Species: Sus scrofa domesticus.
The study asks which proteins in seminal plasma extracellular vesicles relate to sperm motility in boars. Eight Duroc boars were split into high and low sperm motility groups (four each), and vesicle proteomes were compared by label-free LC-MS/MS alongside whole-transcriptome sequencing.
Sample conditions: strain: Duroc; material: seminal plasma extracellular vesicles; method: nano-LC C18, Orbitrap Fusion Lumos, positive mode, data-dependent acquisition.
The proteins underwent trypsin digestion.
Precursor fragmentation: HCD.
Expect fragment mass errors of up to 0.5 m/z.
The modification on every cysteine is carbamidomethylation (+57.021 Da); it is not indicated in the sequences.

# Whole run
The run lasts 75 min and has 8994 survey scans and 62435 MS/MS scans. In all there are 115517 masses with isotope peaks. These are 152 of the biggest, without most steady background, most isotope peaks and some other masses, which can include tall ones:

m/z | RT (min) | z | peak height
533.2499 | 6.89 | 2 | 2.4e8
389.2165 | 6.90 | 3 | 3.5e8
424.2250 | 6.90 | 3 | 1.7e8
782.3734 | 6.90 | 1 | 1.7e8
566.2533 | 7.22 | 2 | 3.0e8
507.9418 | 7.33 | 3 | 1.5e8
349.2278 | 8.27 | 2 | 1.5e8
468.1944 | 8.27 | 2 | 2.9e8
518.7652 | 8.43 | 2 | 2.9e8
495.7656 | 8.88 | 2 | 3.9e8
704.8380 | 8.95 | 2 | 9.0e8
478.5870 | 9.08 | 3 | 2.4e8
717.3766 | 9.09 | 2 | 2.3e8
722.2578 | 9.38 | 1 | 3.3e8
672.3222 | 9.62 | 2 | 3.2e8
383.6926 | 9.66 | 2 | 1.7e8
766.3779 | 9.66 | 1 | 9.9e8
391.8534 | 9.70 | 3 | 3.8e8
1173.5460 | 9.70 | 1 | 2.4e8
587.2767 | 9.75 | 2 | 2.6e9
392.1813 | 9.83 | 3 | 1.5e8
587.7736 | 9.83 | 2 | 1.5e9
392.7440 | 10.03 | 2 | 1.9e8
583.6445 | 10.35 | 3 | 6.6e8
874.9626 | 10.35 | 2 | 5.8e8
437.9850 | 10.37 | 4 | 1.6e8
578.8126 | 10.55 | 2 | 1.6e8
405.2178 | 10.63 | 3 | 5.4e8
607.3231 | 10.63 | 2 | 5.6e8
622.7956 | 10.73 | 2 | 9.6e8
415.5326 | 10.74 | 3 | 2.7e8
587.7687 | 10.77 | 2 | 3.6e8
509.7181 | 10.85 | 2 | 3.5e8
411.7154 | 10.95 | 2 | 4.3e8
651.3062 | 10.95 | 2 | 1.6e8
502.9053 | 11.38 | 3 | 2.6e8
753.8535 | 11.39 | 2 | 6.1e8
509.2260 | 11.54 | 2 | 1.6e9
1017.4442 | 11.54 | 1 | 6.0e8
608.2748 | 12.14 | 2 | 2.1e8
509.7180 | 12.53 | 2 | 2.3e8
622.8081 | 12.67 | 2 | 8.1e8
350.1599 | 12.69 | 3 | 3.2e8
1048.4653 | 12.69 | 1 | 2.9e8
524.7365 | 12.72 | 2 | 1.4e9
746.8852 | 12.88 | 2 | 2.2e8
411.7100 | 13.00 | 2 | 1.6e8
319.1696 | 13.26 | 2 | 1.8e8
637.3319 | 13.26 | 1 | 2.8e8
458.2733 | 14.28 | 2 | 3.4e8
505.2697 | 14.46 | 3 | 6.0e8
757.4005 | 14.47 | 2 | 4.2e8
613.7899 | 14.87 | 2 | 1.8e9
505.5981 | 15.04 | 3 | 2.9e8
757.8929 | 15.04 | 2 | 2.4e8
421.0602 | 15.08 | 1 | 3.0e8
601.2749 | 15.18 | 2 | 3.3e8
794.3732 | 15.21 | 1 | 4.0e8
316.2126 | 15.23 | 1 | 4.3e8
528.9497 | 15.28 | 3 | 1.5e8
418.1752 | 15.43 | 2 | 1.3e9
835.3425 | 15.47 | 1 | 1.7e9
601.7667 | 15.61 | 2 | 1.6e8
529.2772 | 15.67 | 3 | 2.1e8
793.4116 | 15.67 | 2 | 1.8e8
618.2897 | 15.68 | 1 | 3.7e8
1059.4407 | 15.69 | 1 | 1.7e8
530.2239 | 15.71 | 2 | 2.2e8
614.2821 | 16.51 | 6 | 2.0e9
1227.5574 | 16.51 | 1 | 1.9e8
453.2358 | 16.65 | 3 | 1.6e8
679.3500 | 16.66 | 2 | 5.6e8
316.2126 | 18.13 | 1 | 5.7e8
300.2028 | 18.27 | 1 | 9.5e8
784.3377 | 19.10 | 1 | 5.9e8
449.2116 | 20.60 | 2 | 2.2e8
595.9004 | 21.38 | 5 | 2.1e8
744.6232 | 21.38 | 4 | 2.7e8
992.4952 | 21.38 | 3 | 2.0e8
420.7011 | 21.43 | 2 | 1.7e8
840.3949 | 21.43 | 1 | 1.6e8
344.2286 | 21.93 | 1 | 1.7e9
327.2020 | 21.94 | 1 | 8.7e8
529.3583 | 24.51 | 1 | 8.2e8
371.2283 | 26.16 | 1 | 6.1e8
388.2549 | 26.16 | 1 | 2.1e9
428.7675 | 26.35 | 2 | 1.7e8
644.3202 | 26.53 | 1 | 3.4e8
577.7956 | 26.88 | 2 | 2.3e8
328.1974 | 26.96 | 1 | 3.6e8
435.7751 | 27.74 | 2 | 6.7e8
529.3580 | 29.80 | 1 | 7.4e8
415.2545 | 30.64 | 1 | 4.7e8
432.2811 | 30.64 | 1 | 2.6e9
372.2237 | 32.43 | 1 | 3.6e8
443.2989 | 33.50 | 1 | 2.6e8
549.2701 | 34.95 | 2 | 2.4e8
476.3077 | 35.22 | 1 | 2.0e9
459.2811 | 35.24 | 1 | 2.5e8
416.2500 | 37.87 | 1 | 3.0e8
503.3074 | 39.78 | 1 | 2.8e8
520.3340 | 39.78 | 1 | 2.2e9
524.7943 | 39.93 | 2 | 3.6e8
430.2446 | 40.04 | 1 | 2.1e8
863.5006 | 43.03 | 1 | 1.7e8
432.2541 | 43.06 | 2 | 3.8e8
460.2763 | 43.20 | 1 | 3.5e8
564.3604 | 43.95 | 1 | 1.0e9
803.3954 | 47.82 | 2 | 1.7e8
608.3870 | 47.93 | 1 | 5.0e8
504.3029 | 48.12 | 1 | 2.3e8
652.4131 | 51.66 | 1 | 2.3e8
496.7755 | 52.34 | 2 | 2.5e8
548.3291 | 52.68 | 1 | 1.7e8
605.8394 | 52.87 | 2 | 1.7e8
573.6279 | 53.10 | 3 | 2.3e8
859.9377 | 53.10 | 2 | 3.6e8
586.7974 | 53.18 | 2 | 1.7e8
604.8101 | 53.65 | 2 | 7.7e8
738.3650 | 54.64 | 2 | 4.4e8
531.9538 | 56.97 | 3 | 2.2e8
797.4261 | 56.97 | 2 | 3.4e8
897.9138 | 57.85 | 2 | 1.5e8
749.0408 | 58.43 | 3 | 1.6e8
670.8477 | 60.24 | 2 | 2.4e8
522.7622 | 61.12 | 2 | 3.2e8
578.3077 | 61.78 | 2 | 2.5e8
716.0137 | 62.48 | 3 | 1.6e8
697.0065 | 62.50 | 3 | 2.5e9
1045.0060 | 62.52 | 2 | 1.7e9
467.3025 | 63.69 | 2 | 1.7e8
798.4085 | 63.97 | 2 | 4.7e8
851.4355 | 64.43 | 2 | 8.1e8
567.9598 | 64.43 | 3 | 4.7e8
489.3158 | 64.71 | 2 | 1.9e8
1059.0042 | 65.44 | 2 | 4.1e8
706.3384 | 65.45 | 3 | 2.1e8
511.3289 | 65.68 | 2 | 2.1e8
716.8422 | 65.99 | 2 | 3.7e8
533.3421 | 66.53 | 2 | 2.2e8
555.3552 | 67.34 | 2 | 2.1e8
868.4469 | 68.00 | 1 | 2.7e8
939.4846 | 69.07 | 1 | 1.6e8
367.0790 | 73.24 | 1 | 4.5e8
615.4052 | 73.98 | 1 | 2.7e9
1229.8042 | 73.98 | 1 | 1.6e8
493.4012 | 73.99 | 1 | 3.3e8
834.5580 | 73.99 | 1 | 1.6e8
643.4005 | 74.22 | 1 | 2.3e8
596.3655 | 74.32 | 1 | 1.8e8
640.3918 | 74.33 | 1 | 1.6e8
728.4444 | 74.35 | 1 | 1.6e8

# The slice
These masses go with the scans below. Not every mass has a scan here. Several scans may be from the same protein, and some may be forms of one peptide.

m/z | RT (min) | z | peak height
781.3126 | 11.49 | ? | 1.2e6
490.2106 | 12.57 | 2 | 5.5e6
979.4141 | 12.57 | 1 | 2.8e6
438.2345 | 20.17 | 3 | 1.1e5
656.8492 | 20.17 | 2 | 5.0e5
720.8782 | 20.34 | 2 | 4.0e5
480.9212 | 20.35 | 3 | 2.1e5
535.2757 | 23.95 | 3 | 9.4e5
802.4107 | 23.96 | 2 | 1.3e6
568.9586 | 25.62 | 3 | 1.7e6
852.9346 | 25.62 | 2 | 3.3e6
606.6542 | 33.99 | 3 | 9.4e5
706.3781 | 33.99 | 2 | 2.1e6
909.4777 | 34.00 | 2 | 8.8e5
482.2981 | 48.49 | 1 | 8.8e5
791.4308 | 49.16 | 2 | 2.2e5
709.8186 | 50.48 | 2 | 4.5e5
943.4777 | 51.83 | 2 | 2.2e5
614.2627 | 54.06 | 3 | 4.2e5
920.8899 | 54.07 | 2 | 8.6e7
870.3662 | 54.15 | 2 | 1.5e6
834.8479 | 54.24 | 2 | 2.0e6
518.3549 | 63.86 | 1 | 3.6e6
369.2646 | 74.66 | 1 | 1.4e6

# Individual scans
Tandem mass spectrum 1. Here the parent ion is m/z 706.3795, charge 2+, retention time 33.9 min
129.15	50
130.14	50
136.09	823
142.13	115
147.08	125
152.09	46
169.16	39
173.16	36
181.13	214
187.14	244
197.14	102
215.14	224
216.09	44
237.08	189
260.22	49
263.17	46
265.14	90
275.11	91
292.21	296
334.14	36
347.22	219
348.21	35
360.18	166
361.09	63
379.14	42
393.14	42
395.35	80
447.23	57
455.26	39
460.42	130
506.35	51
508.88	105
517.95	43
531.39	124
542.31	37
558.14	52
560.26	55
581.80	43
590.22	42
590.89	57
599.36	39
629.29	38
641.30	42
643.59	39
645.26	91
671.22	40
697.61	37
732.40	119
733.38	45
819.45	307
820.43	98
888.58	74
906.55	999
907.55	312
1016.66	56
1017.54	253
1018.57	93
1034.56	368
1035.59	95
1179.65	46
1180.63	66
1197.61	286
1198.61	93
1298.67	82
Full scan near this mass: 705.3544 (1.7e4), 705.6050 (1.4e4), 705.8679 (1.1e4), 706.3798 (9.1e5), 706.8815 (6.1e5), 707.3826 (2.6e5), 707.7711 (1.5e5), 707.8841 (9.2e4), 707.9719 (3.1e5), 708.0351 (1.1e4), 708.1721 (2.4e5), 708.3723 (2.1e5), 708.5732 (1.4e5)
Identified fragments:
y1+ +K	147.08
y2+ +I	260.22
y3+ +S	347.22
y4+ +L	460.42
y5+ +A	531.39
y6+ +N	645.26
y7+ +S	732.40
y8+ +S	819.45
y9+ +S	906.55
y10+ +Q	1034.56
y10++	517.95
y11+ +Y	1197.61
y11++	599.36
y12+ +T	1298.67
b2+ +LT	215.14
b4+ +YQ	506.35
y1-H2O+	129.15
y1-NH3+	130.14
y9-H2O+	888.58
y10-H2O+	1016.66
y10-NH3+	1017.54
y10-H2O++	508.88
y11-H2O+	1179.65
y11-NH3+	1180.63
b2-H2O+	197.14
b3-H2O+	360.18
a2+	187.14
prec-H2O++	697.61
imm Y	136.09
y7+ 13C	733.38
y8+ 13C	820.43
y9+ 13C	907.55
y10-NH3+ 13C	1018.57
y10+ 13C	1035.59
y11+ 13C	1198.61
Candidate peptides:
1. LTYQSSSNALSIK (high, 99%)
Protein: Carbohydrate-binding protein AQN-1 (P26322)

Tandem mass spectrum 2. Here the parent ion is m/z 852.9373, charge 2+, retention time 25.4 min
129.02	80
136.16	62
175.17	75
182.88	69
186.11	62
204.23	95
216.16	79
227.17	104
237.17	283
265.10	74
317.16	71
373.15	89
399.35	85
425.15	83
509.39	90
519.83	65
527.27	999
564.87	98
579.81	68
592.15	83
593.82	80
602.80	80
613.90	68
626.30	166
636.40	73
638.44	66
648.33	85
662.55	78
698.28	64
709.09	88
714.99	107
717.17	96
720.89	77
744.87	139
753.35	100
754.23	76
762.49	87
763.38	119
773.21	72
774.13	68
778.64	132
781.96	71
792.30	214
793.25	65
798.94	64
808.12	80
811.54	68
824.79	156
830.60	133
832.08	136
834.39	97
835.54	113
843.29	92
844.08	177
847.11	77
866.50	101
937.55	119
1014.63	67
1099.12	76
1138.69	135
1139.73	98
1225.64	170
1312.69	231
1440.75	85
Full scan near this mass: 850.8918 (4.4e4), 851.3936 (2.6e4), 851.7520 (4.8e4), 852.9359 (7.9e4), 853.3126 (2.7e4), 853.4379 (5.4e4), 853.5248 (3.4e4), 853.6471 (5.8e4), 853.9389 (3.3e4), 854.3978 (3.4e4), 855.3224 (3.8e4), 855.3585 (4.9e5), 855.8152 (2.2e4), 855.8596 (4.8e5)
Identified fragments:
y1+ +R	175.17
y3+ +YS	425.15
y6+ +SIK	753.35
y7+ +L	866.50
y8+ +A	937.55
y10+ +SN	1138.69
y11+ +S	1225.64
y12+ +S	1312.69
y13+ +Q	1440.75
y13++	720.89
b2+ +TY	265.10
y5-H2O+	648.33
b6-H2O+	636.40
a2+	237.17
a6+	626.30
prec-H2O++	844.08
imm Y	136.16
y10+ 13C	1139.73
Candidate peptides:
1. TYQSSSNALSIKYSR (high, 99%)
Protein: Carbohydrate-binding protein AQN-1 (P26322)

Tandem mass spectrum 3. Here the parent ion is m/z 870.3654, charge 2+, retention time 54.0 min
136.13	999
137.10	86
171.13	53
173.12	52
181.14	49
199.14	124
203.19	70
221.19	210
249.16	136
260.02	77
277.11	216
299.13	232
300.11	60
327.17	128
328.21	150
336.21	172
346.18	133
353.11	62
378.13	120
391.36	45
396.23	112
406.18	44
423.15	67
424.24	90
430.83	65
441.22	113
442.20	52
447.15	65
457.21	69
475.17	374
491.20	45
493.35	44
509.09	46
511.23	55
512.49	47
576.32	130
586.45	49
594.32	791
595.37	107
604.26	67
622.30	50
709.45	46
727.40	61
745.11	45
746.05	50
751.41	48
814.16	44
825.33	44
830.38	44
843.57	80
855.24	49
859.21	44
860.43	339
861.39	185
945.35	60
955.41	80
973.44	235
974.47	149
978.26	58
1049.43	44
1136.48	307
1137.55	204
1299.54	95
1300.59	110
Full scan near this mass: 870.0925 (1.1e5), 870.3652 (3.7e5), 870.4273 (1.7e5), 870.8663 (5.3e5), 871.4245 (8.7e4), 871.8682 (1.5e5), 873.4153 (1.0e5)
Identified fragments:
y2+ +DS	221.19
y4+ +YG	441.22
y5+ +Y	604.26
b4+	353.11
b5+ +A	424.24
b6+ +S	511.23
b9+ +SFD	860.43
b10+ +I	973.44
b11+ +Y	1136.48
b12+ +Y	1299.54
y2-H2O+	203.19
y3-H2O+	260.02
y4-H2O+	423.15
b3-NH3+	249.16
b5-H2O+	406.18
b6-H2O+	493.35
b8-H2O+	727.40
b10-H2O+	955.41
a5+	396.23
imm Y	136.13
b10+ 13C	974.47
b11+ 13C	1137.55
Candidate peptides:
1. AGHSASSFDIYYYGDS (high, 99%)
Protein: Carbohydrate-binding protein AQN-1 (P26322)

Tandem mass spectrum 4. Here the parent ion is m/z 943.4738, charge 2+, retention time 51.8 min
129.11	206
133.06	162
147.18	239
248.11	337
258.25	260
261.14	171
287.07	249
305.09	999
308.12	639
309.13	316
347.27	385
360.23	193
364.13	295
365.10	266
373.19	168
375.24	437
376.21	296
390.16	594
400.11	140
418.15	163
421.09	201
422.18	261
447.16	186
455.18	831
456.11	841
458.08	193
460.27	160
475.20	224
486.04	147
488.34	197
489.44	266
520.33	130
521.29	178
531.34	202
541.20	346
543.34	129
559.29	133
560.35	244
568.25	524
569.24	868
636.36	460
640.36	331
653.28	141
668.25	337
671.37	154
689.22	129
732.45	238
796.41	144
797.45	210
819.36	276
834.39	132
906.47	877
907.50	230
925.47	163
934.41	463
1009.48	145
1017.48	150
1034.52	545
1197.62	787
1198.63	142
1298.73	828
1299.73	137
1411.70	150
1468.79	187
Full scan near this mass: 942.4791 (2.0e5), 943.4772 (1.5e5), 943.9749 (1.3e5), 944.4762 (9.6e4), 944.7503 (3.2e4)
Compared with scan 1, this peptide measures about 474.19 Da heavier. The peaks in common include that scan's y4+, y5+, y7+, y8+, y9+, y10+, y11+ and y12+. Moved by the same mass: scan 1's b2+ to 689.22 (b7+ here).
Identified fragments:
y1+ +K	147.18
y3+ +SI	347.27
y4+ +L	460.27
y5+ +A	531.34
y7+ +SN	732.45
y8+ +S	819.36
y9+ +S	906.47
y10+ +Q	1034.52
y11+ +Y	1197.62
y12+ +T	1298.73
y13+ +L	1411.70
y14+ +G	1468.79
b2+ +CS	248.11
b3+ +G	305.09
b4+ +I	418.15
b5+ +G	475.20
b7+ +LT	689.22
y1-H2O+	129.11
y10-NH3+	1017.48
b3-H2O+	287.07
b4-H2O+	400.11
b7-H2O+	671.37
b8-H2O+	834.39
a1+	133.06
a4+	390.16
a5+	447.16
a6+	560.35
prec-H2O++	934.41
y9+ 13C	907.50
y11+ 13C	1198.63
y12+ 13C	1299.73
Candidate peptides:
1. CSGIGLTYQSSSNALSIK (high, 99%)
Protein: Carbohydrate-binding protein AQN-1 (P26322)

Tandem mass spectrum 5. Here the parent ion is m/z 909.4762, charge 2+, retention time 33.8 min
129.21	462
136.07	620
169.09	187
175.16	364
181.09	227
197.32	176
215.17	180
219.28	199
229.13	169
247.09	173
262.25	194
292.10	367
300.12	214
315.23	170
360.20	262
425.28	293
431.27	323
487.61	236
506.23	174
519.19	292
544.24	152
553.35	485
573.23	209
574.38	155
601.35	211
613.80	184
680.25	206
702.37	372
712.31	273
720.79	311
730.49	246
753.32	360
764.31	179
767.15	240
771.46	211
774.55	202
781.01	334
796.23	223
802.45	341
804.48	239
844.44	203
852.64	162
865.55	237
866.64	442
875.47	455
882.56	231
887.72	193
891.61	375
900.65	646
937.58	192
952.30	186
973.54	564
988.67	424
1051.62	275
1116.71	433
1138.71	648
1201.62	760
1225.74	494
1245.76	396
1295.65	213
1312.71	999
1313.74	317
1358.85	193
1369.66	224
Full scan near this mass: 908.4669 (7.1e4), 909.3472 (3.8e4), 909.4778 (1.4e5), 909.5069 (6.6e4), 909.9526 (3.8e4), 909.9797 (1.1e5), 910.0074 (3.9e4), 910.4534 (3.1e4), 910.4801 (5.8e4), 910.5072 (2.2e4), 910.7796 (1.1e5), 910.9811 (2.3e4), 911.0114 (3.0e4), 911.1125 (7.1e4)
Compared with scan 2, the neutral mass is about 113.08 Da heavier. Shared peaks include scan 2's y3+, y6+, y7+, y8+, y10+, y11+, y12+ and y13++.
Identified fragments:
y1+ +R	175.16
y2+ +S	262.25
y3+ +Y	425.28
y4+ +K	553.35
y6+ +SI	753.32
y7+ +L	866.64
y8+ +A	937.58
y9+ +N	1051.62
y10+ +S	1138.71
y11+ +S	1225.74
y12+ +S	1312.71
y13++ +Q	720.79
y14++ +Y	802.45
b2+ +LT	215.17
b4+ +YQ	506.23
b6+ +SS	680.25
y12-NH3+	1295.65
b2-H2O+	197.32
b3-H2O+	360.20
prec-H2O++	900.65
imm Y	136.07
y12+ 13C	1313.74
Candidate peptides:
1. LTYQSSSNALSIKYSR (high, 99%)
Protein: Carbohydrate-binding protein AQN-1 (P26322)

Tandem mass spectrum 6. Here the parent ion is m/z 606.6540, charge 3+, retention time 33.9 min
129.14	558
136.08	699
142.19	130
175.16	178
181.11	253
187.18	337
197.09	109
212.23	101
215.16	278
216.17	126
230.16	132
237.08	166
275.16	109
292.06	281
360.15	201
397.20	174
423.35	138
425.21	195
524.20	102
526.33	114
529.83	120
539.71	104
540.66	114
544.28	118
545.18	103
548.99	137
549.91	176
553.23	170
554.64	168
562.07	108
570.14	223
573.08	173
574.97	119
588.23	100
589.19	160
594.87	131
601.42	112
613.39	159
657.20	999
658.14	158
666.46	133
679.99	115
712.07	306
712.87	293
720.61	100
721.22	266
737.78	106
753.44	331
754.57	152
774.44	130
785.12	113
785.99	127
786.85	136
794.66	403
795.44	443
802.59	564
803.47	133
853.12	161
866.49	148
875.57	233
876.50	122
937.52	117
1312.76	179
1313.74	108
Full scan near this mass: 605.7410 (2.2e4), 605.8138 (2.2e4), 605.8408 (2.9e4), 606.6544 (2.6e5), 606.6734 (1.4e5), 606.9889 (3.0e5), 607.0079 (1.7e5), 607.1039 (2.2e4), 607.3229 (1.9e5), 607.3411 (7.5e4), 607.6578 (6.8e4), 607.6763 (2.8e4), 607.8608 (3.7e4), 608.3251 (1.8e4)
The same neutral mass as scan 5, in a different charge state and at about the same time. Shared peaks include scan 5's y3+, y4+, y6+, y7+, y8+, y12+, y13++ and y14++.
Identified fragments:
y1+ +R	175.16
y3+ +YS	425.21
y4+ +K	553.23
y5+ +I	666.46
y6+ +S	753.44
y7+ +L	866.49
y8+ +A	937.52
y9++ +N	526.33
y10++ +S	570.14
y11++ +S	613.39
y12+ +S	1312.76
y12++	657.20
y13++ +Q	721.22
y14++ +Y	802.59
y15++ +T	853.12
b2+ +LT	215.16
y13-H2O++	712.07
b2-H2O+	197.09
b3-H2O+	360.15
a2+	187.18
imm Y	136.08
y6+ 13C	754.57
y12+ 13C	1313.74
Candidate peptides:
1. LTYQSSSNALSIKYSR (high, 99%)
Protein: Carbohydrate-binding protein AQN-1 (P26322)

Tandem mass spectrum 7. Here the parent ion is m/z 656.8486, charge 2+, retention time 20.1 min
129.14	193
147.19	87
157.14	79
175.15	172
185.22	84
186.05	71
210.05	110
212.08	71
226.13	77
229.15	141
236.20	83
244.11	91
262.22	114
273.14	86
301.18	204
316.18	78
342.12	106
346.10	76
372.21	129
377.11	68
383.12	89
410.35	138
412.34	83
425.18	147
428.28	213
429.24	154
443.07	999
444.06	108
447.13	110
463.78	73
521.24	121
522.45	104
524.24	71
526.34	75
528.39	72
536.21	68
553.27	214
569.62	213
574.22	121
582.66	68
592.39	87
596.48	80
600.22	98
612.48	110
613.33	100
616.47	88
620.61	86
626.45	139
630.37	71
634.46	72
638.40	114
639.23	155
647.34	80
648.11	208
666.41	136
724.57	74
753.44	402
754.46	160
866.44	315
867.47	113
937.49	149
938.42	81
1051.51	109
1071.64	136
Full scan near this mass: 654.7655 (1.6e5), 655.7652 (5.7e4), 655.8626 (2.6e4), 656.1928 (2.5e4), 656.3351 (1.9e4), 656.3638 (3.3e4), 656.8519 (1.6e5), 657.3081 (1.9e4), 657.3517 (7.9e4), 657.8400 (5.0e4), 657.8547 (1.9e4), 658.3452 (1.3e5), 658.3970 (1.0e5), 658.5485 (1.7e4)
Relative to scan 2, this peptide measures about 392.18 Da lighter. Recurring here: that scan's y3+, y6+, y7+ and y8+.
Identified fragments:
y3+ +YSR	425.18
y4+ +K	553.27
y5+ +I	666.41
y6+ +S	753.44
y6++	377.11
y7+ +L	866.44
y8+ +A	937.49
b5+	447.13
b7+ +LS	647.34
y4-NH3+	536.21
b7-NH3+	630.37
a2+	147.19
y1+ or b2+	175.15
b3-H2O+ or y2-H2O+	244.11
y2+ or b3+	262.22
b10+ or y9+	1051.51
prec-H2O++	648.11
y6+ 13C	754.46
y7+ 13C	867.47
y8+ 13C	938.42
Candidate peptides:
1. SSSNALSIKYSR (high, 99%)
Protein: Carbohydrate-binding protein AQN-1 (P26322)

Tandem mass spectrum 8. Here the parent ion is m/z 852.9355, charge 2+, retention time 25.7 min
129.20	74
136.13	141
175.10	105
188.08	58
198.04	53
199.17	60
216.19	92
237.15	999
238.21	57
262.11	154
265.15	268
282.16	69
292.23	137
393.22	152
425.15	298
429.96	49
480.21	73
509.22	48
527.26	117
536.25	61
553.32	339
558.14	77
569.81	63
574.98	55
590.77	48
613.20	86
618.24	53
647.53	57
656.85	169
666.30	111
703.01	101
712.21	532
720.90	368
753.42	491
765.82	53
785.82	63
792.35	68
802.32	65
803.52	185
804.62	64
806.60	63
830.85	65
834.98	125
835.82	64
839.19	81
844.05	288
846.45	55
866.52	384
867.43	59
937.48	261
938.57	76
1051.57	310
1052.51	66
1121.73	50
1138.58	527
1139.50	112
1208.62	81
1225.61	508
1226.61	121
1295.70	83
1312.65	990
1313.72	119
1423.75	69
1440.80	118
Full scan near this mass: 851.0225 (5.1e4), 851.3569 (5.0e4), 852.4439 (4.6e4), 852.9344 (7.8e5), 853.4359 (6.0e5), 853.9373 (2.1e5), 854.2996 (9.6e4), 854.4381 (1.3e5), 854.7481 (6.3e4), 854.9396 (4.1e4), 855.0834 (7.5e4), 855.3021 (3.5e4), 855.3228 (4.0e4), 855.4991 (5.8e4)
Same precursor as scan 2 and at about the same time. Shared peaks include that scan's y6+, y7+, y8+, y10+, y11+, y12+, y13+ and y13++.
Identified fragments:
y1+ +R	175.10
y2+ +S	262.11
y3+ +Y	425.15
y4+ +K	553.32
y5+ +I	666.30
y6+ +S	753.42
y7+ +L	866.52
y8+ +A	937.48
y9+ +N	1051.57
y10+ +S	1138.58
y10++	569.81
y11+ +S	1225.61
y11++	613.20
y12+ +S	1312.65
y12++	656.85
y13+ +Q	1440.80
y13++	720.90
y14++ +Y	802.32
b2+ +TY	265.15
b3+ +Q	393.22
b4+ +S	480.21
b8+	839.19
b14++	765.82
y4-NH3+	536.25
y11-NH3+	1208.62
y12-NH3+	1295.70
y13-NH3+	1423.75
a2+	237.15
prec-H2O++	844.05
imm Y	136.13
y7+ 13C	867.43
y8+ 13C	938.57
y9+ 13C	1052.51
y10+ 13C	1139.50
y11+ 13C	1226.61
y12+ 13C	1313.72
Candidate peptides:
1. TYQSSSNALSIKYSR (high, 99%)
Protein: Carbohydrate-binding protein AQN-1 (P26322)

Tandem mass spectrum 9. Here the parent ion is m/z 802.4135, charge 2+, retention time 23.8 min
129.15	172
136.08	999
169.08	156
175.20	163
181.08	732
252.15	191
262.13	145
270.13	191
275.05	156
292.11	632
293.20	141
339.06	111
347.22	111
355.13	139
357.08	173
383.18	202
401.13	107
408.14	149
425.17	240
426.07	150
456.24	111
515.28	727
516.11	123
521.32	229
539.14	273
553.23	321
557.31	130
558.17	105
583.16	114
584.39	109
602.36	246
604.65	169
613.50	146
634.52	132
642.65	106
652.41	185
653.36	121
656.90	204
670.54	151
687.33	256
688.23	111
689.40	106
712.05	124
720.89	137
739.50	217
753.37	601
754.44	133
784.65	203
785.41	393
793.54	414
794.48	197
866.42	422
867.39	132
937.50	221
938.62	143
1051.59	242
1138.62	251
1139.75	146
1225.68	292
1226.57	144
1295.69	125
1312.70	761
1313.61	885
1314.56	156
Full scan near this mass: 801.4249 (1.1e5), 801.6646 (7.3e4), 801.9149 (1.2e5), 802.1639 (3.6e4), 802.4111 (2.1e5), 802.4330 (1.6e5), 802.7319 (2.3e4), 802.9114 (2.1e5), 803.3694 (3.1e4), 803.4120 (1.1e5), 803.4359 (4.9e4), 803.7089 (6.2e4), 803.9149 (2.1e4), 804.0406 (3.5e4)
Relative to scan 8, this peptide measures about 101.04 Da lighter. Recurring here: that scan's y8+, y9+, y10+, y11+, y11++, y12+, y12++ and y13++. Moved by the same mass: scan 8's b3+ to 292.11 (b2+ here).
Identified fragments:
y1+ +R	175.20
y2+ +S	262.13
y3+ +Y	425.17
y6+ +SIK	753.37
y7+ +L	866.42
y8+ +A	937.50
y9+ +N	1051.59
y10+ +S	1138.62
y11+ +S	1225.68
y11++	613.50
y12+ +S	1312.70
y12++	656.90
y13++ +Q	720.89
b2+ +YQ	292.11
y3-NH3+	408.14
y12-NH3+	1295.69
b2-NH3+	275.05
b5+ or y4+	553.23
prec-H2O++	793.54
y6+ 13C	754.44
y7+ 13C	867.39
y8+ 13C	938.62
y10+ 13C	1139.75
y11+ 13C	1226.57
Candidate peptides:
1. YQSSSNALSIKYSR (high, 99%)
Protein: Carbohydrate-binding protein AQN-1 (P26322)

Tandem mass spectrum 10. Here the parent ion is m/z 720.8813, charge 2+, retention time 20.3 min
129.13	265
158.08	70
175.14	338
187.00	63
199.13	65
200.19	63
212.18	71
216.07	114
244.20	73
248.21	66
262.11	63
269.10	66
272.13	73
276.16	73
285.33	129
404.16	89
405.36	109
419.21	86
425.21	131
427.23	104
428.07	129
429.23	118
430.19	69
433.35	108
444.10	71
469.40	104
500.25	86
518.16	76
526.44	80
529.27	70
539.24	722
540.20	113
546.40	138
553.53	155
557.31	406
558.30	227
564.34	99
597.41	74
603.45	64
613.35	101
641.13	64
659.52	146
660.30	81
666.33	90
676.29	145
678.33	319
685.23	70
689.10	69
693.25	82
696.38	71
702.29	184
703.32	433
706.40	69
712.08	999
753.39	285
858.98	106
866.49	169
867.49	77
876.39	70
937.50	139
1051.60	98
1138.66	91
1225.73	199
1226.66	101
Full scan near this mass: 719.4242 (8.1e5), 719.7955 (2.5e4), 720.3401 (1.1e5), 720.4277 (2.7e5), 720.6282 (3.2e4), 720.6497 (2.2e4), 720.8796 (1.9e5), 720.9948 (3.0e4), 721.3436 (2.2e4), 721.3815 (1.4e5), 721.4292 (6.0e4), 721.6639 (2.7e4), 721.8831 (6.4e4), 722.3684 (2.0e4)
Against scan 7, the neutral mass is about 128.07 Da heavier. Recurring here: scan 7's y3+, y5+, y6+, y7+ and y8+.
Identified fragments:
y1+ +R	175.14
y2+ +S	262.11
y3+ +Y	425.21
y5+ +IK	666.33
y6+ +S	753.39
y7+ +L	866.49
y8+ +A	937.50
y8++	469.40
y9+ +N	1051.60
y9++	526.44
y10+ +S	1138.66
y11+ +S	1225.73
y11++	613.35
b2+ +QS	216.07
y1-NH3+	158.08
y2-H2O+	244.20
b2-NH3+	199.13
b6-H2O+	557.31
prec-H2O++	712.08
y7+ 13C	867.49
y11+ 13C	1226.66
Candidate peptides:
1. QSSSNALSIKYSR (high, 99%)
Protein: Carbohydrate-binding protein AQN-1 (P26322)

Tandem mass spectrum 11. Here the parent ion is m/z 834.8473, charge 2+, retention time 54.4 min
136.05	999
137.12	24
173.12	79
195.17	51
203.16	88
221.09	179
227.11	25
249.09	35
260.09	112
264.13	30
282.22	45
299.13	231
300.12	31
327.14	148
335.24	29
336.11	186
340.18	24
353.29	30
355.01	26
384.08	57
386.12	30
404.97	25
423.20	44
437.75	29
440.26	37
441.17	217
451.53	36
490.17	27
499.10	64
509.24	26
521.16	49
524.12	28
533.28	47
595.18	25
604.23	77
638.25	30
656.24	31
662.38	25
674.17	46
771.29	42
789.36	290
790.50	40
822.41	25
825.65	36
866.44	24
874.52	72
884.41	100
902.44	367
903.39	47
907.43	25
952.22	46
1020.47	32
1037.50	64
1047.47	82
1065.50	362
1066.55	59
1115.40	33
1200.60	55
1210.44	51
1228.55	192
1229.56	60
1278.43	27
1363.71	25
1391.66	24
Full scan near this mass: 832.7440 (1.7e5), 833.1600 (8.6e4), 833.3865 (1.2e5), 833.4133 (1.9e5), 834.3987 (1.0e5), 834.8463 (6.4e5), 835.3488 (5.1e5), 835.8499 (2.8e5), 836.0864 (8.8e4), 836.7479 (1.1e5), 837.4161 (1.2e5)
Compared with scan 3, the neutral mass is about 71.04 Da lighter. Recurring here: that scan's y2+, y4+ and y5+. Moved by the same mass: that scan's b4+ to 282.22 (b3+ here), b5+ to 353.29 (b4+ here), b6+ to 440.26 (b5+ here), b9+ to 789.36 (b8+ here), b10+ to 902.44 (b9+ here).
Identified fragments:
y2+ +DS	221.09
y4+ +YG	441.17
y5+ +Y	604.23
b2+ +GH	195.17
b3+ +S	282.22
b4+ +A	353.29
b5+ +S	440.26
b7+ +SF	674.17
b8+ +D	789.36
b9+ +I	902.44
b10+ +Y	1065.50
b11+ +Y	1228.55
b12+ +Y	1391.66
y2-H2O+	203.16
y3-H2O+	260.09
b3-H2O+	264.13
b4-H2O+	335.24
b4-NH3+	336.11
b6-H2O+	509.24
b7-H2O+	656.24
b8-H2O+	771.29
b9-H2O+	884.41
b10-H2O+	1047.47
a9+	874.52
a10+	1037.50
a11+	1200.60
a12+	1363.71
imm Y	136.05
b8+ 13C	790.50
b9+ 13C	903.39
b10+ 13C	1066.55
Candidate peptides:
1. GHSASSFDIYYYGDS (high, 99%)
Protein: Carbohydrate-binding protein AQN-1 (P26322)

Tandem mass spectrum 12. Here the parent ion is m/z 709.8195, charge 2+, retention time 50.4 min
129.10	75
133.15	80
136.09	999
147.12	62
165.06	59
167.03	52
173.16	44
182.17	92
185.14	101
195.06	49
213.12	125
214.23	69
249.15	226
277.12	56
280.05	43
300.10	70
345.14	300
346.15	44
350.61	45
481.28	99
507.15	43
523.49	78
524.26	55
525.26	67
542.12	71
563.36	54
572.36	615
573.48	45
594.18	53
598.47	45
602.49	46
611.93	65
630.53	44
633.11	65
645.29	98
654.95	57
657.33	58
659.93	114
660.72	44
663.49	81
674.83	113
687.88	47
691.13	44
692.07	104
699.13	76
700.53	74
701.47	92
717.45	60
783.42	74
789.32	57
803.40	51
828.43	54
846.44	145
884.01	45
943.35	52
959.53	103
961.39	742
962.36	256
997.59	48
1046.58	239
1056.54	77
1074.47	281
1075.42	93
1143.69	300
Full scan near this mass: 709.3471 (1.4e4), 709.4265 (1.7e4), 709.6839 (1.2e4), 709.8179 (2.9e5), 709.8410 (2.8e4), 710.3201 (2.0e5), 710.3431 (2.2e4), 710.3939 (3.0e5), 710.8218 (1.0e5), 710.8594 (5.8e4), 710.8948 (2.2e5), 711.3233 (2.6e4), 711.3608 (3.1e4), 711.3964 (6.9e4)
Identified fragments:
y1+ +Y	182.17
y2+ +Y	345.14
b2+ +TA	173.16
b6+	525.26
b9+ +SSF	846.44
b10+ +D	961.39
b10++	481.28
b11+ +I	1074.47
y1-NH3+	165.06
y6-H2O+	789.32
b3-NH3+	213.12
b6-H2O+	507.15
b7-H2O+	594.18
b9-H2O+	828.43
b10-H2O+	943.35
b11-H2O+	1056.54
a11+	1046.58
imm Y	136.09
b10+ 13C	962.36
b11+ 13C	1075.42
Candidate peptides:
1. TAGHSASSFDIYY (high, 99%)
Protein: Carbohydrate-binding protein AQN-1 (P26322)

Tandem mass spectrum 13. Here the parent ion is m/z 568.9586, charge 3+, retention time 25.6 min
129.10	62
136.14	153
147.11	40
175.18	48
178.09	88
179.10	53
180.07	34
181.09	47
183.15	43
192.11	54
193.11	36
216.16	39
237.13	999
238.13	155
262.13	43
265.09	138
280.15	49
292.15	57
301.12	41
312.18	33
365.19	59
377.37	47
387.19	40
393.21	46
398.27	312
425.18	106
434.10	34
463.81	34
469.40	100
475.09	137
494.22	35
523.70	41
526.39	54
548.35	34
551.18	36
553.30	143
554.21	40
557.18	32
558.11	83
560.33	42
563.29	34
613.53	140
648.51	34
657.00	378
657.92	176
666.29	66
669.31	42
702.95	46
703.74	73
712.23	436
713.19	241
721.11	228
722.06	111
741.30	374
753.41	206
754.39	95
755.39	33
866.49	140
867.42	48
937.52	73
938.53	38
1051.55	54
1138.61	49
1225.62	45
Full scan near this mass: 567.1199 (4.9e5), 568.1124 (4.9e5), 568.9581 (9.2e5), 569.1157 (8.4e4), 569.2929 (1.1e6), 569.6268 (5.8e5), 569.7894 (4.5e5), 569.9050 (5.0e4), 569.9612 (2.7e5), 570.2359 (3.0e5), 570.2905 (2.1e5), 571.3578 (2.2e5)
Same neutral mass as scan 8, in a different charge state and at about the same time. Shared peaks include that scan's y7+, y8+, y9+, y10+, y11+, y11++, y12++ and y13++.
Identified fragments:
y1+ +R	175.18
y2+ +S	262.13
y3+ +Y	425.18
y4+ +K	553.30
y5+ +I	666.29
y6+ +S	753.41
y6++	377.37
y7+ +L	866.49
y8+ +A	937.52
y8++	469.40
y9+ +N	1051.55
y9++	526.39
y10+ +S	1138.61
y11+ +S	1225.62
y11++	613.53
y12++ +S	657.00
y13++ +Q	721.11
b2+ +TY	265.09
b3+ +Q	393.21
a2+	237.13
a3+	365.19
imm Y	136.14
y4+ 13C	554.21
y6+ 13C	754.39
y7+ 13C	867.42
y8+ 13C	938.53
Candidate peptides:
1. TYQSSSNALSIKYSR (high, 99%)
Protein: Carbohydrate-binding protein AQN-1 (P26322)

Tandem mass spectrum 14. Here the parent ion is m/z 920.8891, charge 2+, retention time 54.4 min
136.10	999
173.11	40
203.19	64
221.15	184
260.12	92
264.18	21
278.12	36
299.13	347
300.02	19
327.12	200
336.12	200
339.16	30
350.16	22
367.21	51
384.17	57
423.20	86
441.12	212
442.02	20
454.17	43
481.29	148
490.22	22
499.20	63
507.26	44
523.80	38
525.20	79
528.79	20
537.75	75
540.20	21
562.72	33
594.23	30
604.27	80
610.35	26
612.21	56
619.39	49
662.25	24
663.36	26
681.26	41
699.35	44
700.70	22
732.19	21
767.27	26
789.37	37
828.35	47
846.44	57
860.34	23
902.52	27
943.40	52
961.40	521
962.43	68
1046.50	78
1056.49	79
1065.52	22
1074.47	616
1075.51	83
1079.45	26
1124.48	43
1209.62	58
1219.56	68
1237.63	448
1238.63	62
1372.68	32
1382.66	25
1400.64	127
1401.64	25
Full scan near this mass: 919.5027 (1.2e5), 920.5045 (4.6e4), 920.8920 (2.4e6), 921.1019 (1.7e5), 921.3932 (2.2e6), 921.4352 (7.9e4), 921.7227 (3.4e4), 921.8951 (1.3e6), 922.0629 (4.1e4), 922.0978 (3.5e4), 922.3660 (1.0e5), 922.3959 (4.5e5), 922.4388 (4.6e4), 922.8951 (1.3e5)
Relative to scan 3, this peptide measures about 101.05 Da heavier. The peaks in common include that scan's y2+, y4+ and y5+. Shifted by that mass: scan 3's b4+ to 454.17 (b5+ here), b5+ to 525.20 (b6+ here), b6+ to 612.21 (b7+ here), b9+ to 961.40 (b10+ here), b10+ to 1074.47 (b11+ here).
Identified fragments:
y2+ +DS	221.15
y3+ +G	278.12
y4+ +Y	441.12
y5+ +Y	604.27
y6+ +Y	767.27
b2+ +TA	173.11
b4+ +GH	367.21
b5+ +S	454.17
b6+ +A	525.20
b7+ +S	612.21
b8+ +S	699.35
b9+ +F	846.44
b10+ +D	961.40
b10++	481.29
b11+ +I	1074.47
b12+ +Y	1237.63
b13+ +Y	1400.64
y3-H2O+	260.12
y4-H2O+	423.20
y9-H2O+	1124.48
b6-H2O+	507.26
b7-H2O+	594.23
b8-H2O+	681.26
b9-H2O+	828.35
b10-H2O+	943.40
b11-H2O+	1056.49
b12-H2O+	1219.56
b13-H2O+	1382.66
a4+	339.16
a11+	1046.50
a12+	1209.62
a13+	1372.68
imm Y	136.10
y4+ 13C	442.02
b10+ 13C	962.43
b11+ 13C	1075.51
b12+ 13C	1238.63
b13+ 13C	1401.64
Candidate peptides:
1. TAGHSASSFDIYYYGDS (high, 99%)
Protein: Carbohydrate-binding protein AQN-1 (P26322)

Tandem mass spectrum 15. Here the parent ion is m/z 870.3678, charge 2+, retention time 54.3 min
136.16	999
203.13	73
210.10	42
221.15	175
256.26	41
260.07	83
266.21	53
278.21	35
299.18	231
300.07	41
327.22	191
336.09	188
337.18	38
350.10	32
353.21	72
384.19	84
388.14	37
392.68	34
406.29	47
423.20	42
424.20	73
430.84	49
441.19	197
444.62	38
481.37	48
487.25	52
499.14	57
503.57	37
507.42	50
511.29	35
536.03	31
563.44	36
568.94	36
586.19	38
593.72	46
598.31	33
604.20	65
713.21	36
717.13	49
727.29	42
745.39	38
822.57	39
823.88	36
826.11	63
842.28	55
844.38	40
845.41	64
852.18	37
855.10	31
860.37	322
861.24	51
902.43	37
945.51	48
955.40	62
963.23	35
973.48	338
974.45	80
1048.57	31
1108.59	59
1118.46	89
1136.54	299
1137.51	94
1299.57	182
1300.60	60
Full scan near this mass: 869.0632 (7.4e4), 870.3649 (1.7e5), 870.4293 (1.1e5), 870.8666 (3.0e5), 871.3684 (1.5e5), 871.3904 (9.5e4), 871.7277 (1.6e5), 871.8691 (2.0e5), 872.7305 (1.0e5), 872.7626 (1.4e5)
The same precursor as scan 3 and at about the same time. Shared peaks include that scan's b6+, b9+, b10+, b11+, b12+, y2+, y4+ and y5+.
Identified fragments:
y2+ +DS	221.15
y3+ +G	278.21
y4+ +Y	441.19
y5+ +Y	604.20
b3+ +AGH	266.21
b4+ +S	353.21
b5+ +A	424.20
b6+ +S	511.29
b7+ +S	598.31
b8+ +F	745.39
b9+ +D	860.37
b10+ +I	973.48
b11+ +Y	1136.54
b12+ +Y	1299.57
y2-H2O+	203.13
y3-H2O+	260.07
y4-H2O+	423.20
y5-H2O+	586.19
b5-H2O+	406.29
b8-H2O+	727.29
b9-H2O+	842.28
b10-H2O+	955.40
b11-H2O+	1118.46
a10+	945.51
imm Y	136.16
b9+ 13C	861.24
b10+ 13C	974.45
b11+ 13C	1137.51
b12+ 13C	1300.60
Candidate peptides:
1. AGHSASSFDIYYYGDS (high, 99%)
Protein: Carbohydrate-binding protein AQN-1 (P26322)

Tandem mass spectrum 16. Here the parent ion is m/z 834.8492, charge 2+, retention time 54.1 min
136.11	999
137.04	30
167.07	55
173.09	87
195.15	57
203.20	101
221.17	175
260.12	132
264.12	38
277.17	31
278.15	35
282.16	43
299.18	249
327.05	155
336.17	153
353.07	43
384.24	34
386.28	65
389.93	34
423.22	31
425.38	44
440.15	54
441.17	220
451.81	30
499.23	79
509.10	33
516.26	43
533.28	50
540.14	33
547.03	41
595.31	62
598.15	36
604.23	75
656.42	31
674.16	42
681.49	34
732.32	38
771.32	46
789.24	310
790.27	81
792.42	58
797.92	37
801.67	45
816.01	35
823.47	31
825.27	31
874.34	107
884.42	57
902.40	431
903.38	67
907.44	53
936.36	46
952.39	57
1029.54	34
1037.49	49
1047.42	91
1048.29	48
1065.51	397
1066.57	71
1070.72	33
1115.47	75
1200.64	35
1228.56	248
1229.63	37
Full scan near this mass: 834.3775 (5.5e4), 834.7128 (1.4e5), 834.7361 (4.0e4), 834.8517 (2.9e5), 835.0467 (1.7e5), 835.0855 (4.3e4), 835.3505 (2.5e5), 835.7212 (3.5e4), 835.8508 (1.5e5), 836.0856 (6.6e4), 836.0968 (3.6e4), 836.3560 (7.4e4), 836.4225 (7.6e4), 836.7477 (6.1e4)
Same precursor as scan 11 and at about the same time. The peaks in common include that scan's b7+, b8+, b9+, b10+, b11+, y2+, y4+ and y5+.
Identified fragments:
y2+ +DS	221.17
y3+ +G	278.15
y4+ +Y	441.17
y5+ +Y	604.23
b2+ +GH	195.15
b3+ +S	282.16
b4+ +A	353.07
b5+ +S	440.15
b7+ +SF	674.16
b8+ +D	789.24
b9+ +I	902.40
b10+ +Y	1065.51
b11+ +Y	1228.56
y2-H2O+	203.20
y3-H2O+	260.12
b3-H2O+	264.12
b4-NH3+	336.17
b7-H2O+	656.42
b8-H2O+	771.32
b9-H2O+	884.42
b10-H2O+	1047.42
a2+	167.07
a6+	499.23
a9+	874.34
a10+	1037.49
imm Y	136.11
b8+ 13C	790.27
b9+ 13C	903.38
b10-H2O+ 13C	1048.29
b10+ 13C	1066.57
Candidate peptides:
1. GHSASSFDIYYYGDS (high, 99%)
Protein: Carbohydrate-binding protein AQN-1 (P26322)

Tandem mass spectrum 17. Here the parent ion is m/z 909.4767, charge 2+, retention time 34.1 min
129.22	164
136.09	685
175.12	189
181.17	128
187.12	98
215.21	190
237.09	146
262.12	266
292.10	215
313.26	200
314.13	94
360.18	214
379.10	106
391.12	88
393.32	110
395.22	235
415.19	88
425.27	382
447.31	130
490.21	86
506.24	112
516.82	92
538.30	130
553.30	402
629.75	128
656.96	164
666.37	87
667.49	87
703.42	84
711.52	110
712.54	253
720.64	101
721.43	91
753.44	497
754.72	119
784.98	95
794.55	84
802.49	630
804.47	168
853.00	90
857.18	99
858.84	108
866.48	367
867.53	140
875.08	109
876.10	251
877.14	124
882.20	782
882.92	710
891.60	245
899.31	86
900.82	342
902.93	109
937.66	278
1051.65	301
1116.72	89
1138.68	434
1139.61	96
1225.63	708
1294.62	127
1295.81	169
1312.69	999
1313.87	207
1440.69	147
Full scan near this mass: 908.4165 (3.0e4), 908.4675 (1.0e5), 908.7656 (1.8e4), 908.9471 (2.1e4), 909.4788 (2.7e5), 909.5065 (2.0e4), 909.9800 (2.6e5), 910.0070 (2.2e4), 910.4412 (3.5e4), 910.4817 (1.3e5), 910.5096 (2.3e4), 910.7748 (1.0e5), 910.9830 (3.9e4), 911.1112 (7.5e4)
The same precursor as scan 5 and at about the same time. Recurring here: that scan's y6+, y7+, y8+, y9+, y10+, y11+, y12+ and y14++.
Identified fragments:
y1+ +R	175.12
y2+ +S	262.12
y3+ +Y	425.27
y4+ +K	553.30
y5+ +I	666.37
y6+ +S	753.44
y7+ +L	866.48
y8+ +A	937.66
y9+ +N	1051.65
y10+ +S	1138.68
y11+ +S	1225.63
y12+ +S	1312.69
y12++	656.96
y13+ +Q	1440.69
y14++ +Y	802.49
y15++ +T	853.00
b2+ +LT	215.21
b4+ +YQ	506.24
b3-H2O+	360.18
a2+	187.12
prec-H2O++	900.82
imm Y	136.09
y7+ 13C	867.53
y10+ 13C	1139.61
y12+ 13C	1313.87
Candidate peptides:
1. LTYQSSSNALSIKYSR (high, 99%)
Protein: Carbohydrate-binding protein AQN-1 (P26322)

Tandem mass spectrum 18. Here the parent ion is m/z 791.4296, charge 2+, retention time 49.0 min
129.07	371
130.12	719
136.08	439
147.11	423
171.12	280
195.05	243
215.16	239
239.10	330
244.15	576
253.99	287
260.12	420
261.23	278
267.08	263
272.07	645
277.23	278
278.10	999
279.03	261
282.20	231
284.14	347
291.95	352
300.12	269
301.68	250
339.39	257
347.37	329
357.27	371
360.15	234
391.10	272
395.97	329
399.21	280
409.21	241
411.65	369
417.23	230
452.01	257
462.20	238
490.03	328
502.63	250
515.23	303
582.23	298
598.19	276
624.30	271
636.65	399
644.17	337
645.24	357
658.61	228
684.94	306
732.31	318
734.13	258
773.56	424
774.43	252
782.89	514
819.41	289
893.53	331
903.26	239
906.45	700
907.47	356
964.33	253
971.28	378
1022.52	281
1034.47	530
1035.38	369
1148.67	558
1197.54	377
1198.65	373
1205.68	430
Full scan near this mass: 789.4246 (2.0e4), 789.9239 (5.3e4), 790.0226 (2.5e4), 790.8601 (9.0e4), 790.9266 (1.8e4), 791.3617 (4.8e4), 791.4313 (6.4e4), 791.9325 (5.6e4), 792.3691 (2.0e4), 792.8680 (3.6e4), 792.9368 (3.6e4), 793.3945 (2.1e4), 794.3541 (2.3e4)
Against scan 1, the neutral mass is about 170.10 Da heavier. The peaks in common include that scan's y1+, y2+, y6+, y7+, y8+, y9+, y10+ and y11+.
Identified fragments:
y1+ +K	147.11
y2+ +I	260.12
y6+	645.24
y7+ +S	732.31
y8+ +S	819.41
y9+ +S	906.45
y10+ +Q	1034.47
y11+ +Y	1197.54
b2+ +IG	171.12
b3+ +L	284.14
y1-H2O+	129.07
b3-NH3+	267.08
imm Y	136.08
y9+ 13C	907.47
y10+ 13C	1035.38
Candidate peptides:
1. IGLTYQSSSNALSIK (high, 99%)
Protein: Carbohydrate-binding protein AQN-1 (P26322)

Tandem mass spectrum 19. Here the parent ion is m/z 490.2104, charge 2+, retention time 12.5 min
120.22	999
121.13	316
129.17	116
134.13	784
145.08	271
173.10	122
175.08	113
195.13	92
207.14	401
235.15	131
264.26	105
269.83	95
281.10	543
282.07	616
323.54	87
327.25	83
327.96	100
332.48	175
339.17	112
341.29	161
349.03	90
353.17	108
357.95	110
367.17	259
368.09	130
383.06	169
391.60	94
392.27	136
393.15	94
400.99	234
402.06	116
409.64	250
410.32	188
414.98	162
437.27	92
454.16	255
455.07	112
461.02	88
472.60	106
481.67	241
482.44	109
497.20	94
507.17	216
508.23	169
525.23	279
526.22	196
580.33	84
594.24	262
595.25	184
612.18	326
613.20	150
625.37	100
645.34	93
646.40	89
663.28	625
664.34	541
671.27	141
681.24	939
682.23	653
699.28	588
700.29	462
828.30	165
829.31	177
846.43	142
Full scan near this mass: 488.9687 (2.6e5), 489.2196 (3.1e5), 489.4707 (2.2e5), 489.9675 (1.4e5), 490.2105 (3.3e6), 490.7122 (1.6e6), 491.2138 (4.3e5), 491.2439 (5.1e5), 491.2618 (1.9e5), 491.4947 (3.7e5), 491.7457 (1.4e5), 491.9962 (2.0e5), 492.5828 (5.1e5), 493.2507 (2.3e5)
Relative to scan 12, this peptide measures about 439.22 Da lighter. Shared peaks include scan 12's b2+, b6+ and b9+.
Identified fragments:
y1+ +D	134.13
y2+ +F	281.10
y3+ +S	368.09
y5+ +AS	526.22
y6+ +S	613.20
b2+ +TA	173.10
b4+ +GH	367.17
b5+ +S	454.16
b6+ +A	525.23
b7+ +S	612.18
b8+ +S	699.28
b9+ +F	846.43
b6-H2O+	507.17
b7-H2O+	594.24
b8-H2O+	681.24
b9-H2O+	828.30
a2+	145.08
a4+	339.17
imm F	120.22
Candidate peptides:
1. TAGHSASSFD (high, 99%)
Protein: Carbohydrate-binding protein AQN-1 (P26322)

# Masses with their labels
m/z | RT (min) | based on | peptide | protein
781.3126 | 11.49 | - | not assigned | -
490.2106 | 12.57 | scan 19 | TAGHSASSFD | Carbohydrate-binding protein AQN-1 (P26322)
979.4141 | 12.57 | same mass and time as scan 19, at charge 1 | TAGHSASSFD | Carbohydrate-binding protein AQN-1 (P26322)
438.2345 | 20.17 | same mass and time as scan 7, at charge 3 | SSSNALSIKYSR | Carbohydrate-binding protein AQN-1 (P26322)
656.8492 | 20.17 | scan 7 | SSSNALSIKYSR | Carbohydrate-binding protein AQN-1 (P26322)
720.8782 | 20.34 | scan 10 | QSSSNALSIKYSR | Carbohydrate-binding protein AQN-1 (P26322)
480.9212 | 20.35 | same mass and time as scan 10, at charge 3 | QSSSNALSIKYSR | Carbohydrate-binding protein AQN-1 (P26322)
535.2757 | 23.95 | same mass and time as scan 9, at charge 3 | YQSSSNALSIKYSR | Carbohydrate-binding protein AQN-1 (P26322)
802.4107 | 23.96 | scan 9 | YQSSSNALSIKYSR | Carbohydrate-binding protein AQN-1 (P26322)
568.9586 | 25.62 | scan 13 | TYQSSSNALSIKYSR | Carbohydrate-binding protein AQN-1 (P26322)
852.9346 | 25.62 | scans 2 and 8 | TYQSSSNALSIKYSR | Carbohydrate-binding protein AQN-1 (P26322)
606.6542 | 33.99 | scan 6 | LTYQSSSNALSIKYSR | Carbohydrate-binding protein AQN-1 (P26322)
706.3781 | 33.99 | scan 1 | LTYQSSSNALSIK | Carbohydrate-binding protein AQN-1 (P26322)
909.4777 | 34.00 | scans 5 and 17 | LTYQSSSNALSIKYSR | Carbohydrate-binding protein AQN-1 (P26322)
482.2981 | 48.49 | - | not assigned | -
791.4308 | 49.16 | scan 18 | IGLTYQSSSNALSIK | Carbohydrate-binding protein AQN-1 (P26322)
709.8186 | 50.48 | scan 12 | TAGHSASSFDIYY | Carbohydrate-binding protein AQN-1 (P26322)
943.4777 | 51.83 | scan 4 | CSGIGLTYQSSSNALSIK | Carbohydrate-binding protein AQN-1 (P26322)
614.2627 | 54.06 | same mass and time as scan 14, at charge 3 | TAGHSASSFDIYYYGDS | Carbohydrate-binding protein AQN-1 (P26322)
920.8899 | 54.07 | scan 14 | TAGHSASSFDIYYYGDS | Carbohydrate-binding protein AQN-1 (P26322)
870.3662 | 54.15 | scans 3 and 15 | AGHSASSFDIYYYGDS | Carbohydrate-binding protein AQN-1 (P26322)
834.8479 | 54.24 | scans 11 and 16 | GHSASSFDIYYYGDS | Carbohydrate-binding protein AQN-1 (P26322)
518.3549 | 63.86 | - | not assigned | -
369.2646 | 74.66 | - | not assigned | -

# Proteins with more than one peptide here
- Scans 1, 2, 3, 4, 5, 6, 7, 8, 9, 10, 11, 12, 13, 14, 15, 16, 17, 18 and 19: 13 peptides of Carbohydrate-binding protein AQN-1 (P26322). These scans cover residues 74-111 of its 111 residues.